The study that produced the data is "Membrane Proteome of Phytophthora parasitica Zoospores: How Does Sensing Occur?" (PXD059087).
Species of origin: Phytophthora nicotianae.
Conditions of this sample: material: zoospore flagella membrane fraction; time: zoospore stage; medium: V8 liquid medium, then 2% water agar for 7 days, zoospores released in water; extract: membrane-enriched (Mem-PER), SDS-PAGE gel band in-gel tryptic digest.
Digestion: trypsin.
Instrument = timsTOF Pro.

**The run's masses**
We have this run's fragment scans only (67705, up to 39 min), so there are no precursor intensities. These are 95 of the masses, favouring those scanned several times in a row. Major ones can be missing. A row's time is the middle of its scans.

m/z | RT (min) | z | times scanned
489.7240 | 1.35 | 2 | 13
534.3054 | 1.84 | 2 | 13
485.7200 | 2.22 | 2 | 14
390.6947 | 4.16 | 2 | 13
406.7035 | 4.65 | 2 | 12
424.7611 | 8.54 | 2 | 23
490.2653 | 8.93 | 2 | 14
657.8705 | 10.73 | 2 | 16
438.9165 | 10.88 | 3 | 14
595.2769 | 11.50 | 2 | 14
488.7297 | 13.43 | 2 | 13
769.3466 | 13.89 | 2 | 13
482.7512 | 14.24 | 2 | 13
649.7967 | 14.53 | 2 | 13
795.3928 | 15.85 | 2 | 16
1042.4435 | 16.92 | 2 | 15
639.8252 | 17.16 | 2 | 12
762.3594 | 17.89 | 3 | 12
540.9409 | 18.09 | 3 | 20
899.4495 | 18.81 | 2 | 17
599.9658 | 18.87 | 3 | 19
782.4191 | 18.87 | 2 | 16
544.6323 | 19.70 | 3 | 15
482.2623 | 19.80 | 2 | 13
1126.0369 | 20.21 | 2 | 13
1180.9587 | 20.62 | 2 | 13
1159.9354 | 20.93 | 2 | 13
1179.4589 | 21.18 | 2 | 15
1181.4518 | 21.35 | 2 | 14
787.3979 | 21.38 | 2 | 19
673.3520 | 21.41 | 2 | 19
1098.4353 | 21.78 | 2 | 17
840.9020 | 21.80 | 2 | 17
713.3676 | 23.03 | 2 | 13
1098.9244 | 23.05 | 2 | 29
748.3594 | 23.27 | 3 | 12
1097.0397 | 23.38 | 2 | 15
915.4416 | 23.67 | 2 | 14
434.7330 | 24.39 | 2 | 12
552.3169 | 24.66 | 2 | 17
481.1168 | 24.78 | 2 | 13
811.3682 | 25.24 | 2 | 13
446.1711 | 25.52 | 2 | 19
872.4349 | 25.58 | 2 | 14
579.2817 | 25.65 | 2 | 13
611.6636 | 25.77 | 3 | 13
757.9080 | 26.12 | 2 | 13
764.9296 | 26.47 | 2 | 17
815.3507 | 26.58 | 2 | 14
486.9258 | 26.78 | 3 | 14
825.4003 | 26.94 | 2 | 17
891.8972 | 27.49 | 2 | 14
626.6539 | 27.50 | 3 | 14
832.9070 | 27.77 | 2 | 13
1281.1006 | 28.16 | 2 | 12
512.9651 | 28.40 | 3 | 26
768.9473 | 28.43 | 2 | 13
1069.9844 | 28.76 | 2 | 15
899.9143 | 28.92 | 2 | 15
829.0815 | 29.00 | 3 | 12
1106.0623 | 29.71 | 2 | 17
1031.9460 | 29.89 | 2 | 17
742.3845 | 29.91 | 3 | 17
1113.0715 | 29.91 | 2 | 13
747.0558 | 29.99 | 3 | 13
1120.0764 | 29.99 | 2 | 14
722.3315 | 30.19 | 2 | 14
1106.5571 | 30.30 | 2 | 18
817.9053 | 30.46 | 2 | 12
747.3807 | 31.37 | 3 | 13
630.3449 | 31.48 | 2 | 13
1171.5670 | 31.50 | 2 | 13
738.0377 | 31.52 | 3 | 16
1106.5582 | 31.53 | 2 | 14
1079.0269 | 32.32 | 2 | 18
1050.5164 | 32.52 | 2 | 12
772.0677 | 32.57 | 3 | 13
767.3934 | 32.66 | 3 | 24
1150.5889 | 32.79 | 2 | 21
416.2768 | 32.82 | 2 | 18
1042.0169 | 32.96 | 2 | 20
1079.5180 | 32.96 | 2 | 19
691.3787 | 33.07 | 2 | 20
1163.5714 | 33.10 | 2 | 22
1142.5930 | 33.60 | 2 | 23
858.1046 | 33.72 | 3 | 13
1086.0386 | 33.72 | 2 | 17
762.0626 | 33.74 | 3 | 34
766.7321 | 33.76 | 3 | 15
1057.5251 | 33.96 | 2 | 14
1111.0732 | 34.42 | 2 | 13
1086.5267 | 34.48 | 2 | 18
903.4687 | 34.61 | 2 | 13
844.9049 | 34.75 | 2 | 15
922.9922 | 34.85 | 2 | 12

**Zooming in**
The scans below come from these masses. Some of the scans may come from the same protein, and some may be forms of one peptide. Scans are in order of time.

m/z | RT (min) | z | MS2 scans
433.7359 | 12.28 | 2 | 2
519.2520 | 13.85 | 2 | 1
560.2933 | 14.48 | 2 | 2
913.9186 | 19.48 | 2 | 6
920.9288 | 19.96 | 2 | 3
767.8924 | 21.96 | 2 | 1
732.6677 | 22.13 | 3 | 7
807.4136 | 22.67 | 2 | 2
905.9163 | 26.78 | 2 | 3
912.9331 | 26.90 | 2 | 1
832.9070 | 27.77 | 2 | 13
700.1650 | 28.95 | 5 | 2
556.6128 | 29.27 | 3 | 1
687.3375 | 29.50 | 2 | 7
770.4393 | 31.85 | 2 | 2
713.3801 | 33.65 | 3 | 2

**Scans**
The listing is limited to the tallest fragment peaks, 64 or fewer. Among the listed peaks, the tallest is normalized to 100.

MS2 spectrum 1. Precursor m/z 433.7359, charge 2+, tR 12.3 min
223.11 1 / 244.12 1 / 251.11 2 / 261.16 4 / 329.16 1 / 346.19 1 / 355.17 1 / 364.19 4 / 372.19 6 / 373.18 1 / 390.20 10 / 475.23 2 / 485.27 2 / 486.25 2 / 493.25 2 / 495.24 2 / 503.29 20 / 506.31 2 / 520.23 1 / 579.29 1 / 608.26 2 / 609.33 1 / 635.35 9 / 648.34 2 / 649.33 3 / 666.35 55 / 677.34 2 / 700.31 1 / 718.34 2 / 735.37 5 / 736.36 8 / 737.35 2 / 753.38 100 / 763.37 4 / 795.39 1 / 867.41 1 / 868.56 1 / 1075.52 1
Proposed peptide: LSYLENK, probability 99%
Source protein: Methyltransferase protein 13 (AM587_10002825, W2HLM7)
Annotation: {"y2": 261.16, "b3": 364.19, "y3-H2O": 372.19, "y3-NH3": 373.18, "y3": 390.20, "y4": 503.29, "y5-H2O": 648.34, "y5": 666.35, "y6-H2O": 735.37, "y6": 753.38}

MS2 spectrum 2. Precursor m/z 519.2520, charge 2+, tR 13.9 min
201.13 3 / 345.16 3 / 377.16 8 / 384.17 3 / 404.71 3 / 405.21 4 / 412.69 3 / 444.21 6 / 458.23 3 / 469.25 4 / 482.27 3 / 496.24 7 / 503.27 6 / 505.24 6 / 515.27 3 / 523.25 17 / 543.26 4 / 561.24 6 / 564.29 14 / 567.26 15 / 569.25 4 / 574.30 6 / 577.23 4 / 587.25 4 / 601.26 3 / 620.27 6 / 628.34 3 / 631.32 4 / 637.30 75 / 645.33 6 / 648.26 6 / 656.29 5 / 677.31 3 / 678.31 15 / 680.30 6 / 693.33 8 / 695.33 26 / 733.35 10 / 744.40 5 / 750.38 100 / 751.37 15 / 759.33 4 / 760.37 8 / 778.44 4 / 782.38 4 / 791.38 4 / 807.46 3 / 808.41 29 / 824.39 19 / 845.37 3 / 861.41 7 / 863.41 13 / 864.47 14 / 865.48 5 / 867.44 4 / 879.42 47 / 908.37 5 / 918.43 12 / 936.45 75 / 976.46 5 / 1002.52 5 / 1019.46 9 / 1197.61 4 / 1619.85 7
Proposed peptide: TGELNFNDK, probability 99%
Source protein: leucine--tRNA ligase (AM588_10011549, A0A0W8DM47)
Annotation: {"y4-H2O": 505.24, "y4": 523.25, "y5-NH3": 620.27, "y5": 637.30, "y6-NH3": 733.35, "y6": 750.38, "y7-H2O": 861.41, "y7": 879.42, "y8-H2O": 918.43, "y8": 936.45}

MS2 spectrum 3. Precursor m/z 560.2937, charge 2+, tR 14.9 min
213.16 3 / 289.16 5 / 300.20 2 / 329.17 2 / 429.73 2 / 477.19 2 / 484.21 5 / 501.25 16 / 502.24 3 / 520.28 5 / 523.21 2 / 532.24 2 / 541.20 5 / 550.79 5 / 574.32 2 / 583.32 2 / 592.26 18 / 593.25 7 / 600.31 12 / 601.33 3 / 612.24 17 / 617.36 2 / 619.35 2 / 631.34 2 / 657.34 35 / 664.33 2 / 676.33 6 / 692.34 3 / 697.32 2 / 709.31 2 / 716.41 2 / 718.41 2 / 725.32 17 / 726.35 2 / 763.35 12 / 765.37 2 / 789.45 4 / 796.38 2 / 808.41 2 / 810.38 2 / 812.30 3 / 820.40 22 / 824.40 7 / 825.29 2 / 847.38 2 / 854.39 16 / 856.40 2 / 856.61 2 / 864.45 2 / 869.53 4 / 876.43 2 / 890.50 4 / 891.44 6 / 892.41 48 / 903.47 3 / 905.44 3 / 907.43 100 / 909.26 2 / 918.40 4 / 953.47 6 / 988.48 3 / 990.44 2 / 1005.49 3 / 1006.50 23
Proposed peptide: IVSYGVPDNR, probability 99%
Source protein: Methyltransferase protein 13 (AM587_10002825, W2HLM7)
Annotation: {"b2": 213.16, "y2": 289.16, "b3": 300.20, "y6 2+": 329.17, "y4-NH3": 484.21, "y4": 501.25, "b5": 520.28, "y5": 600.31, "b6-H2O": 601.33, "b6": 619.35, "y6": 657.34, "b7": 716.41, "y7": 820.40, "y8": 907.43, "y9-H2O": 988.48, "y9": 1006.50}

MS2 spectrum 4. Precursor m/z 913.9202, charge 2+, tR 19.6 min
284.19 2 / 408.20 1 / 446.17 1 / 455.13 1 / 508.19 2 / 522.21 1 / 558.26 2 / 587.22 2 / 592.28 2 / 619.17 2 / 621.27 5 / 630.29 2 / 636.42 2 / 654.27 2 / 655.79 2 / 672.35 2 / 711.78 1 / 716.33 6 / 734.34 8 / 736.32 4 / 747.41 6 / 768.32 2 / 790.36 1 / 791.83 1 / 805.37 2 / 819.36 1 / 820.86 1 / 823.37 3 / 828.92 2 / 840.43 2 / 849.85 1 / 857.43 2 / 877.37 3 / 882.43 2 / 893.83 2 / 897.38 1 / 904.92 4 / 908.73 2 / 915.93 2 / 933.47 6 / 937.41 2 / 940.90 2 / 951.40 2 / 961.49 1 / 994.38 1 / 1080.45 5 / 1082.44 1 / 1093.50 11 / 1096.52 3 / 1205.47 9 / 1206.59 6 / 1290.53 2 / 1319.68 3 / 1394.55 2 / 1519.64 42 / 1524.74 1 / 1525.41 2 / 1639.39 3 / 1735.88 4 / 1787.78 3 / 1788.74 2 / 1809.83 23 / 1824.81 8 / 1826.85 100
Proposed peptide: GTM(ox)DSILC(cam)GEGSTANVAK, probability 90%
Source protein: Methyltransferase protein 13 (AM587_10002825, W2HLM7)
Annotation: {"b6": 621.27, "y7-H2O": 672.35, "b7-H2O": 716.33, "b7": 734.34, "y8": 747.41, "parent-H2O 2+": 904.92, "y10": 933.47, "b9": 951.40, "b10": 1080.45, "y11": 1093.50, "y12": 1206.59, "y13": 1319.68, "parent": 1826.85}

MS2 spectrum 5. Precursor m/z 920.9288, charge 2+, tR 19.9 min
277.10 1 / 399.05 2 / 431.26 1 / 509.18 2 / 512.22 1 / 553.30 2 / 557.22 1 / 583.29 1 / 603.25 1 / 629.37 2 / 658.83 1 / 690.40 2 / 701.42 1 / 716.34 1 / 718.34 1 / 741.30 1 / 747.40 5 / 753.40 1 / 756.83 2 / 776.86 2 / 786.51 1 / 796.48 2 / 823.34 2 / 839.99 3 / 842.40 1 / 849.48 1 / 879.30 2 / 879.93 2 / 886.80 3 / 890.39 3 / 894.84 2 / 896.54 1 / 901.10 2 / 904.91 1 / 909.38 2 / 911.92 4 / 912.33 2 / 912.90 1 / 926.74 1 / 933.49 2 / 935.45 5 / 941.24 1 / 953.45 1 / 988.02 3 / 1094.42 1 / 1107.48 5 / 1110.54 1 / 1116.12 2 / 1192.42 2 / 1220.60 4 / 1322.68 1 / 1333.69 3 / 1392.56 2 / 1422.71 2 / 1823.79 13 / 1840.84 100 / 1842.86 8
Proposed peptide: GTM(ox)DSILC(pam)GEGSTANVAK, probability 40%
Source protein: Methyltransferase protein 13 (AM587_10002825, W2HLM7), if the peptide is right
Annotation: {"y4": 431.26, "b6-H2O": 603.25, "y13-NH3 2+": 658.83, "b7-H2O": 716.34, "y8": 747.40, "parent-H2O 2+": 911.92, "y12": 1220.60, "y13": 1333.69, "b14-H2O": 1392.56, "parent": 1840.84}

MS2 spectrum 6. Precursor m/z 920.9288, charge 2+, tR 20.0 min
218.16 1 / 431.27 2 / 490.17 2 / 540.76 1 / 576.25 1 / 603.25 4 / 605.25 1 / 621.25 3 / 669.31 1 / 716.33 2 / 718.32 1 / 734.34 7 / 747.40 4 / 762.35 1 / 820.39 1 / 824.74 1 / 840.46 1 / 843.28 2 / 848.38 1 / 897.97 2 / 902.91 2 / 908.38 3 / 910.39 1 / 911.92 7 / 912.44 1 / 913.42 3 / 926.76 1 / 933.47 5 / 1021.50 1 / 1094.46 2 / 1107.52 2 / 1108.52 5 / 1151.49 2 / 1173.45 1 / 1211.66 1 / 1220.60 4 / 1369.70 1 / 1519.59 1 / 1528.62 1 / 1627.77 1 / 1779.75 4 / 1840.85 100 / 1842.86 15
Proposed peptide: GTM(ox)DSILC(pam)GEGSTANVAK, probability 40%
Source protein: Methyltransferase protein 13 (AM587_10002825, W2HLM7), if the peptide is right
Annotation: {"y4": 431.27, "b5-H2O": 490.17, "b6-H2O": 603.25, "b6": 621.25, "b7-H2O": 716.33, "b7": 734.34, "y8": 747.40, "b8": 908.38, "parent-H2O 2+": 911.92, "y10": 933.47, "b10": 1094.46, "y11": 1107.52, "y12": 1220.60, "parent": 1840.85}

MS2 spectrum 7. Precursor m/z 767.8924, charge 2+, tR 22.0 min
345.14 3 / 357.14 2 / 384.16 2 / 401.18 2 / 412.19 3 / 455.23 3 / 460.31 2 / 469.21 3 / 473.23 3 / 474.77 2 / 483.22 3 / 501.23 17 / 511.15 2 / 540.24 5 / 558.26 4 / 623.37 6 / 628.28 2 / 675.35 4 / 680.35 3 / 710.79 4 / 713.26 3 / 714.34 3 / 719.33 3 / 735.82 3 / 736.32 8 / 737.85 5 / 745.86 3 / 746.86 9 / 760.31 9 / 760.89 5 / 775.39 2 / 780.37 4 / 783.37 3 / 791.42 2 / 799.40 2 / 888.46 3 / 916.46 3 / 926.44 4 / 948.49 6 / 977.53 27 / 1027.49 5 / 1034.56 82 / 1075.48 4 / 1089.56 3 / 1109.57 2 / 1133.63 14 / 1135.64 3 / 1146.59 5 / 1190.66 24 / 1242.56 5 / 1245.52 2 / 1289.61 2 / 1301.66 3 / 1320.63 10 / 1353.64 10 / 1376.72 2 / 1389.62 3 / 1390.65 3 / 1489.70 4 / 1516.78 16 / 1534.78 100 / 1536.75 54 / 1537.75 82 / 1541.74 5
Proposed peptide: ASGEGVGPQEYTLVK, probability 99%
Source protein: leucine--tRNA ligase (AM588_10011549, A0A0W8DM47)
Annotation: {"b4": 345.14, "b5-H2O": 384.16, "internal GPQE": 412.19, "y4": 460.31, "b6-H2O": 483.22, "b6": 501.23, "b7-H2O": 540.24, "b7": 558.26, "y5": 623.37, "y13-NH3 2+": 680.35, "b9": 783.37, "y8": 977.53, "y9": 1034.56, "b11": 1075.48, "y10": 1133.63, "y11": 1190.66, "b13": 1289.61, "y12-H2O": 1301.66, "y13": 1376.72, "parent": 1534.78}

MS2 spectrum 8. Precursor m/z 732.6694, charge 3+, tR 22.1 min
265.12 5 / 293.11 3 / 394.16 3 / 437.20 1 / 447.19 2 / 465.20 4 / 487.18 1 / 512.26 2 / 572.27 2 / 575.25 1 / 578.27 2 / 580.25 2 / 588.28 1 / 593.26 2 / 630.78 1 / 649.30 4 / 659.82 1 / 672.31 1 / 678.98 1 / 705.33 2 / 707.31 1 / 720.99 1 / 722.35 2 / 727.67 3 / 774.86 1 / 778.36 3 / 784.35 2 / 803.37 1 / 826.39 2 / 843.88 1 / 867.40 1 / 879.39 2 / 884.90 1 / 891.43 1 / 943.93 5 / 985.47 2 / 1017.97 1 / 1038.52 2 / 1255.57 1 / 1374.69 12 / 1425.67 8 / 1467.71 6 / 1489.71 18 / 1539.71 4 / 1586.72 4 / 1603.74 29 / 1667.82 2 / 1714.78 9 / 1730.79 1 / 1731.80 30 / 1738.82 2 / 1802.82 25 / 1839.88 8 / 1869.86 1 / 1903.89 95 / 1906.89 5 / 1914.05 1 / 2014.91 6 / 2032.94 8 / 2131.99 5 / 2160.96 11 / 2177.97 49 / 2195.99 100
Proposed peptide: unidentified

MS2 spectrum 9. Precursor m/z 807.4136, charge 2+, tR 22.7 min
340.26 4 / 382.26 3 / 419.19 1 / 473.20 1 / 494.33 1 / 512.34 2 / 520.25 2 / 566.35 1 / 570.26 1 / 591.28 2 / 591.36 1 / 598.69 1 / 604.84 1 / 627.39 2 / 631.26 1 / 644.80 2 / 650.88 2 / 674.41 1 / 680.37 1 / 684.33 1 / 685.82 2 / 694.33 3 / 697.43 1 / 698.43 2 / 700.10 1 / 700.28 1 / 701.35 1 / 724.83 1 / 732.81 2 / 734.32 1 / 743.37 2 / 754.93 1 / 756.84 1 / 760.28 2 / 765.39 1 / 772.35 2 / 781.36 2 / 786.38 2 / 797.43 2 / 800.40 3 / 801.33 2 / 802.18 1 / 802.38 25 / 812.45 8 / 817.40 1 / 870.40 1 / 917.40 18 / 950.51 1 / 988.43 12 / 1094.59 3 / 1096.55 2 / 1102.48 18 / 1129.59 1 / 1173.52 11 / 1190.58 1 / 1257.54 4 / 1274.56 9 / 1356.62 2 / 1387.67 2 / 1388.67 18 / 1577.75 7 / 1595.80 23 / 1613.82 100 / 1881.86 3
Proposed peptide: LLLTANADPNATDER, probability 99%
Source protein: Uncharacterized protein (L917_00133, W2M1Z9)
Annotation: {"b3": 340.26, "y3": 419.19, "b5-H2O": 494.33, "b5": 512.34, "y4": 520.25, "y5": 591.28, "y13-NH3 2+": 685.82, "y13 2+": 694.33, "b7": 697.43, "y7": 802.38, "b8": 812.45, "y8": 917.40, "y9": 988.43, "b11": 1094.59, "y10": 1102.48, "y11": 1173.52, "y12-NH3": 1257.54, "y12": 1274.56, "y13": 1387.67, "parent": 1613.82}

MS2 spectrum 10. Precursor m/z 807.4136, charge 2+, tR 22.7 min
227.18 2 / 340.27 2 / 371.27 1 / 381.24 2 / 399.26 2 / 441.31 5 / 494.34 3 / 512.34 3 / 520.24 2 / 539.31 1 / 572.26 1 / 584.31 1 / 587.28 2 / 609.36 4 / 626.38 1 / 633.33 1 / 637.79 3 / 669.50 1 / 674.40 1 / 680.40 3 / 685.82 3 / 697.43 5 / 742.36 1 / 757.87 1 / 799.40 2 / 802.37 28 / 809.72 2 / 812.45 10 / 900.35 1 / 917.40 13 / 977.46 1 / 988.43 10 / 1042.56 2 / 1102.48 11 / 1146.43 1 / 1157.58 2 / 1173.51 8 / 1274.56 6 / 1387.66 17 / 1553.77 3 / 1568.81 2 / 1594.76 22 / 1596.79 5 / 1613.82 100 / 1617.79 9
Same precursor as scan 9 and at about the same time. The peaks in common include scan 9's y4, y7, y8, y9, y10, y11, y12 and y13.
Proposed peptide: LLLTANADPNATDER, probability 99%
Source protein: Uncharacterized protein (L917_00133, W2M1Z9)
Annotation: {"b2": 227.18, "b3": 340.27, "internal LLTA": 399.26, "b4": 441.31, "b5-H2O": 494.34, "b5": 512.34, "y4": 520.24, "b6-NH3": 609.36, "b6": 626.38, "y12 2+": 637.79, "b7-NH3": 680.40, "y13-NH3 2+": 685.82, "b7": 697.43, "y14-NH3 2+": 742.36, "y7": 802.37, "b8": 812.45, "y8": 917.40, "y9": 988.43, "y10": 1102.48, "y11": 1173.51, "y12": 1274.56, "y13": 1387.66, "parent": 1613.82}

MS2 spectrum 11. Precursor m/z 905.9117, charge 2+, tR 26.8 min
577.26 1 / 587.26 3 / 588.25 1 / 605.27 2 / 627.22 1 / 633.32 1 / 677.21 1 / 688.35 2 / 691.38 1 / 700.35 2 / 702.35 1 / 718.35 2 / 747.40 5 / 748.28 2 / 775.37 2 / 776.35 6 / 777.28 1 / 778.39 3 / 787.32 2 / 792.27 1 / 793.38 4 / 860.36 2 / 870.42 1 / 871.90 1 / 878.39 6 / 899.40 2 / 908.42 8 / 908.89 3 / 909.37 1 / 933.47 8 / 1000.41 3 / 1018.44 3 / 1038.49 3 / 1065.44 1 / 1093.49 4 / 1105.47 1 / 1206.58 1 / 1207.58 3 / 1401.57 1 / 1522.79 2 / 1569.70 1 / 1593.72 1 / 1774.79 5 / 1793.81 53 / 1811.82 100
Against scan 4, this peptide measures about 16.02 Da lighter. Shared peaks include scan 4's y8, y10, y11 and y12.
Proposed peptide: GTMDSILC(cam)GEGSTANVAK, probability 90%
Source protein: Methyltransferase protein 13 (AM587_10002825, W2HLM7)
Annotation: {"b6-H2O": 587.26, "b6": 605.27, "b7-H2O": 700.35, "b7": 718.35, "y8": 747.40, "b8-H2O": 860.36, "b8": 878.39, "y10": 933.47, "y11": 1093.49, "y12": 1206.58, "b16": 1593.72}

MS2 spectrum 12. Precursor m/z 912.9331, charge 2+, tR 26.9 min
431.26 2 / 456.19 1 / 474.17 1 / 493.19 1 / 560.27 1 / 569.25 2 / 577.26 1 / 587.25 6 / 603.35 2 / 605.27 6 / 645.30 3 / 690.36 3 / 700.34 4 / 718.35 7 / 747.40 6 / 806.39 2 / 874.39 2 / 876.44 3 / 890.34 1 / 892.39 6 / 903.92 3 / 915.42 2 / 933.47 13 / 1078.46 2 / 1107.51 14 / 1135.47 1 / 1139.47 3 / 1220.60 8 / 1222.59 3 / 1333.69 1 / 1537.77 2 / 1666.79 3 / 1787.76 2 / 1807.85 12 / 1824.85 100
Relative to scan 11, the neutral mass is about 14.04 Da heavier. Shared peaks include that scan's b6, b7, y8 and y10. Shifted by that mass: scan 11's y11 to 1107.51, y12 to 1220.60.
Proposed peptide: GTMDSILC(pam)GEGSTANVAK, probability 90%
Source protein: Methyltransferase protein 13 (AM587_10002825, W2HLM7)
Annotation: {"y4": 431.26, "b5-H2O": 474.17, "a6": 577.26, "b6-H2O": 587.25, "y6": 603.35, "b6": 605.27, "b7-H2O": 700.34, "b7": 718.35, "y8": 747.40, "b8-H2O": 874.39, "y9": 876.44, "b8": 892.39, "parent-H2O 2+": 903.92, "y10": 933.47, "b10": 1078.46, "y11": 1107.51, "b11": 1135.47, "y12": 1220.60, "y13": 1333.69, "y16": 1666.79, "parent": 1824.85}

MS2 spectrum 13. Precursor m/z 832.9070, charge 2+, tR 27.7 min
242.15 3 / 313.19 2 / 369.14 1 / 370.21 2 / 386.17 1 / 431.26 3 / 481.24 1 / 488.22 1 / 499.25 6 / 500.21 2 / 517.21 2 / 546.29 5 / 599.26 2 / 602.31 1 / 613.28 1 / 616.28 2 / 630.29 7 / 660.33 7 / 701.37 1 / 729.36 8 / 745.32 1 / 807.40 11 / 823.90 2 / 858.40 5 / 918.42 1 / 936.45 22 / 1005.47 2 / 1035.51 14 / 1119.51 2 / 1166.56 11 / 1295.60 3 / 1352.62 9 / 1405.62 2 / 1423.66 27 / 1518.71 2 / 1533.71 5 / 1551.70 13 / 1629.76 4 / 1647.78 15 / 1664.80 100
Proposed peptide: unknown

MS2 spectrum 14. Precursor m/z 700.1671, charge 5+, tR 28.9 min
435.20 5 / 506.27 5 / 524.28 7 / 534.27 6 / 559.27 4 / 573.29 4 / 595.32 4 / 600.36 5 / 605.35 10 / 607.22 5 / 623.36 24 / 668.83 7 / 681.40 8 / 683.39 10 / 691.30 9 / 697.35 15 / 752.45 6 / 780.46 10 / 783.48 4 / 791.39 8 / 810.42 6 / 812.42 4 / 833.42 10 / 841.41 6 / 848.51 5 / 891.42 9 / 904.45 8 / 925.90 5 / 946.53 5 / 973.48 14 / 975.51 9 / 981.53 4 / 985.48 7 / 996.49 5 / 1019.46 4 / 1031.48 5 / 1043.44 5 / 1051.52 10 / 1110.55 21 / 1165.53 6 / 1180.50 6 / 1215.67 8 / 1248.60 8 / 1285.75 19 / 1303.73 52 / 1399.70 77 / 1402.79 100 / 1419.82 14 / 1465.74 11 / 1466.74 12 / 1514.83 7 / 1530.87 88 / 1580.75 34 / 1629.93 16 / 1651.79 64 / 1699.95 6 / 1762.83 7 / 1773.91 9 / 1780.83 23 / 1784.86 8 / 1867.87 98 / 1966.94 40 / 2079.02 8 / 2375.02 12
Proposed peptide: VSVHTVPKPTVSAVQVSEADANAVHYIYVC(cam)QK, probability 99%
Source protein: Methyltransferase protein 13 (AM587_10002825, W2HLM7)
Annotation: {"y3": 435.20, "b5-H2O": 506.27, "b5": 524.28, "y4": 534.27, "b6-H2O": 605.35, "b6": 623.36, "y5": 697.35, "y6": 810.42, "b8": 848.51, "y7": 973.48, "y8": 1110.55, "b12-NH3": 1215.67, "b13-H2O": 1285.75, "b13": 1303.73, "b14": 1402.79, "y12": 1465.74, "y12 isotope": 1466.74, "b15": 1530.87, "y13": 1580.75, "b16": 1629.93, "y14": 1651.79, "b17-NH3": 1699.95, "y15-H2O": 1762.83, "y15": 1780.83, "y16": 1867.87, "y17": 1966.94}

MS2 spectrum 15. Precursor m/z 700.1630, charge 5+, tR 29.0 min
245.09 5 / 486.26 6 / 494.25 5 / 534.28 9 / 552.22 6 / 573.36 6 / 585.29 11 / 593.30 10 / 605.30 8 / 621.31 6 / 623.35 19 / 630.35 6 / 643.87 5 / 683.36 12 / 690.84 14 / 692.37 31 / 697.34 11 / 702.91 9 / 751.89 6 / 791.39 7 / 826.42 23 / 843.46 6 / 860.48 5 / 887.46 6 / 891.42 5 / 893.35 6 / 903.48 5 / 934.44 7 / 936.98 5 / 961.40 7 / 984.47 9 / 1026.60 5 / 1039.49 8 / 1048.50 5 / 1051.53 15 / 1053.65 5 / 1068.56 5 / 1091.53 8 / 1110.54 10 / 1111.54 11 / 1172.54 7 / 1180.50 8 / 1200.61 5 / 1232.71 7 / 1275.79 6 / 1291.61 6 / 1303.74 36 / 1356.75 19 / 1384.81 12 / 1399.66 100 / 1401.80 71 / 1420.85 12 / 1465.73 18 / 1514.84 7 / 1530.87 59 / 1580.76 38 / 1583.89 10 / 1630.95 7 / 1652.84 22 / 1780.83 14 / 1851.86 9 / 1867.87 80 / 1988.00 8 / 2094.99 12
Same precursor as scan 14 and at about the same time. Shared peaks include scan 14's b13, b15, y5, y8, y12, y13, y15 and y16.
Proposed peptide: VSVHTVPKPTVSAVQVSEADANAVHYIYVC(cam)QK, probability 90%
Source protein: Methyltransferase protein 13 (AM587_10002825, W2HLM7)
Annotation: {"b6": 623.35, "y5": 697.34, "y16 2+": 934.44, "y18-NH3 2+": 1039.49, "y8": 1110.54, "y8 isotope": 1111.54, "b12": 1232.71, "b13": 1303.74, "b14-H2O": 1384.81, "y12": 1465.73, "b15": 1530.87, "y13": 1580.76, "y15": 1780.83, "y16": 1867.87, "y18": 2094.99}

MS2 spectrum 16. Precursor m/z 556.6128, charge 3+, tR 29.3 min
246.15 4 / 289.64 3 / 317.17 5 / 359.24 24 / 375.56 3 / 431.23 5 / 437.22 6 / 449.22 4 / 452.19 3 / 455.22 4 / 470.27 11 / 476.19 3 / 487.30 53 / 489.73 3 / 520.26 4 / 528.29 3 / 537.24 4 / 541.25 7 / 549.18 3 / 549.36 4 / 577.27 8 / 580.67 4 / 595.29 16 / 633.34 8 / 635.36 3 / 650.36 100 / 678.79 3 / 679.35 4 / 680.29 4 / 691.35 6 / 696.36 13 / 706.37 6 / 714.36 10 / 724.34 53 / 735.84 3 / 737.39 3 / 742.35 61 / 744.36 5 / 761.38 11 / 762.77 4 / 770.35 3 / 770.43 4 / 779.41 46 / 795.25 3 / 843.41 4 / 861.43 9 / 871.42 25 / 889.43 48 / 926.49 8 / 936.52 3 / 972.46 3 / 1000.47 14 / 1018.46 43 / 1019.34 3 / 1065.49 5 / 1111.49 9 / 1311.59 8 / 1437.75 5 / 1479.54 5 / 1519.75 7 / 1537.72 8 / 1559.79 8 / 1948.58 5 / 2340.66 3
Proposed peptide: EGLHTGFFEYQIAR, probability 99%
Source protein: leucine--tRNA ligase (AM588_10011549, A0A0W8DM47)
Annotation: {"y2": 246.15, "y5-NH3 2+": 317.17, "y3": 359.24, "b4": 437.22, "y7-NH3 2+": 455.22, "y4-NH3": 470.27, "y4": 487.30, "b5-H2O": 520.26, "b6-H2O": 577.27, "b6": 595.29, "y5-NH3": 633.34, "y5": 650.36, "a7": 714.36, "b7-H2O": 724.34, "b7": 742.35, "y13-NH3 2+": 761.38, "y6": 779.41, "a8": 861.43, "b8-H2O": 871.42, "b8": 889.43, "y7": 926.49, "b9-H2O": 1000.47, "b9": 1018.46}

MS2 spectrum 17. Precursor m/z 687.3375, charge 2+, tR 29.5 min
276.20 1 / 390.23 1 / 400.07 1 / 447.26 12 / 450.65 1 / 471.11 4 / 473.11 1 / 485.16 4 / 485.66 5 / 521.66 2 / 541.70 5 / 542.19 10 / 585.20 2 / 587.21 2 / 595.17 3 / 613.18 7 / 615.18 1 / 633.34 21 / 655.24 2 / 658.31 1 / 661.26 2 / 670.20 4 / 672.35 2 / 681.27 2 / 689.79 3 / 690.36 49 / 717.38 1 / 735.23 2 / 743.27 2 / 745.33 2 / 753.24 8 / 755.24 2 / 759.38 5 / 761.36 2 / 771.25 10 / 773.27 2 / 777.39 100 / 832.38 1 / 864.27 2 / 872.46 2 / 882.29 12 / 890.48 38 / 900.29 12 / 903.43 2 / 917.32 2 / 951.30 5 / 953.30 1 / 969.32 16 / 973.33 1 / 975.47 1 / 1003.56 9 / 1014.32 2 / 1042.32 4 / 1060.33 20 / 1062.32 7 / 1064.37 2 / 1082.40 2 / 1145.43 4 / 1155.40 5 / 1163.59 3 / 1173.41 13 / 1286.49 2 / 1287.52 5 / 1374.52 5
Proposed peptide: no confident match

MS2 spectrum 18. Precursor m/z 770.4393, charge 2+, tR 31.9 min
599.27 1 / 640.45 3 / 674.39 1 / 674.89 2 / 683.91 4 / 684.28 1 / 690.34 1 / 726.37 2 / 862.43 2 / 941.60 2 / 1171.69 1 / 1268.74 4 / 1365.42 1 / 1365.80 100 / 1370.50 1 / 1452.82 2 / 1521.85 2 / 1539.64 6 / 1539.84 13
Proposed peptide: SSPPTESTIPLAVLK, probability 90%
Source protein: leucine--tRNA ligase (AM588_10011549, A0A0W8DM47)
Annotation: {"b6": 599.27, "y6": 640.45, "y13-H2O 2+": 674.39, "y13-NH3 2+": 674.89, "y9": 941.60, "y11": 1171.69, "y12": 1268.74, "y13": 1365.80, "y14": 1452.82}

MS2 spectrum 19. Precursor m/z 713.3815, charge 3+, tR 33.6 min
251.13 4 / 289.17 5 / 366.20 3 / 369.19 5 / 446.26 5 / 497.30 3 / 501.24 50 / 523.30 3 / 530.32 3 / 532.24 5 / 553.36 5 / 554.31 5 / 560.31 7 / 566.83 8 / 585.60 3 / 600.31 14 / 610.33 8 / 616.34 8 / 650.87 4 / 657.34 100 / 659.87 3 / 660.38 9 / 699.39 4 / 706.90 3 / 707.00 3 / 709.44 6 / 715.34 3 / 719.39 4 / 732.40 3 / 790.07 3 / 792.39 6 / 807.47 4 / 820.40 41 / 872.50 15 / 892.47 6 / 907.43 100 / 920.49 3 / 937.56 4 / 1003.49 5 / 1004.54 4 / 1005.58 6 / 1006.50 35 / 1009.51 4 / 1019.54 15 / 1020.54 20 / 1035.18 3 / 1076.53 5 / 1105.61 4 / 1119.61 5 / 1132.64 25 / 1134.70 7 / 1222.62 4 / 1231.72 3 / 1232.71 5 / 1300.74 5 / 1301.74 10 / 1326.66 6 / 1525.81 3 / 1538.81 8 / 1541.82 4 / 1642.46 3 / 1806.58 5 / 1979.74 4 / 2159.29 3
Compared with scan 3, the neutral mass is about 1018.55 Da heavier. Shared peaks include scan 3's y4, y5, y6, y7, y8 and y9. Moved by the same mass: scan 3's b2 to 1231.72 (b11 here), b5 to 1538.81 (b14 here).
Proposed peptide: VLKPN(deam)GVYFIVSYGVPDNR, probability 80%
Source protein: Methyltransferase protein 13 (AM587_10002825, W2HLM7), if the peptide is right
Annotation: {"y4": 501.24, "internal VYFI": 523.30, "b10 2+": 566.83, "y5": 600.31, "b12-H2O 2+": 650.87, "y6": 657.34, "b12 2+": 659.87, "y12 2+": 715.34, "b13-H2O 2+": 732.40, "y7": 820.40, "b8": 872.50, "y8": 907.43, "y9": 1006.50, "b9": 1019.54, "b10": 1132.64, "b11": 1231.72, "b11 isotope": 1232.71, "b12-H2O": 1300.74, "b14": 1538.81}

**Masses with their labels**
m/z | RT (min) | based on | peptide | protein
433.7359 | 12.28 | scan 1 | LSYLENK | Methyltransferase protein 13 (W2HLM7)
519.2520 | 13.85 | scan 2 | TGELNFNDK | leucine--tRNA ligase (A0A0W8DM47)
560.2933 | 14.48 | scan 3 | IVSYGVPDNR | Methyltransferase protein 13 (W2HLM7)
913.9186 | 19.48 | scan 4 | GTM(ox)DSILC(cam)GEGSTANVAK | Methyltransferase protein 13 (W2HLM7)
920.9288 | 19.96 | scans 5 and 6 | GTM(ox)DSILC(pam)GEGSTANVAK (only a guess) | Methyltransferase protein 13 (W2HLM7), if the peptide is right
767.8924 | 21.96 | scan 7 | ASGEGVGPQEYTLVK | leucine--tRNA ligase (A0A0W8DM47)
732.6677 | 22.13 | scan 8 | no label | -
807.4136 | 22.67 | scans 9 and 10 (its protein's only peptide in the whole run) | LLLTANADPNATDER | Uncharacterized protein (W2M1Z9) (rests on one peptide)
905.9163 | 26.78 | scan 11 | GTMDSILC(cam)GEGSTANVAK | Methyltransferase protein 13 (W2HLM7)
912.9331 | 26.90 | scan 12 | GTMDSILC(pam)GEGSTANVAK | Methyltransferase protein 13 (W2HLM7)
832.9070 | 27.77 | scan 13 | no label | -
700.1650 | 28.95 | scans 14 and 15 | VSVHTVPKPTVSAVQVSEADANAVHYIYVC(cam)QK | Methyltransferase protein 13 (W2HLM7)
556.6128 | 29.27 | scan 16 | EGLHTGFFEYQIAR | leucine--tRNA ligase (A0A0W8DM47)
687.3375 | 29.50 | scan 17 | no label | -
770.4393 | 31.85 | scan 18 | SSPPTESTIPLAVLK | leucine--tRNA ligase (A0A0W8DM47)
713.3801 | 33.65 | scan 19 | VLKPN(deam)GVYFIVSYGVPDNR (uncertain) | Methyltransferase protein 13 (W2HLM7), if the peptide is right

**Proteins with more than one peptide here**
- Scans 1, 3, 4, 11, 12, 14 and 15: 4 peptides of Methyltransferase protein 13 (AM587_10002825, W2HLM7). These scans cover residues 114-131, 148-164 and 170-201 of its 206 residues. Scans 5, 6 and 19 may belong here too.
- Scans 2, 7, 16 and 18: 4 peptides of leucine--tRNA ligase (AM588_10011549, A0A0W8DM47). These scans cover residues 262-276, 653-667, 797-805 and 829-842 of its 1108 residues.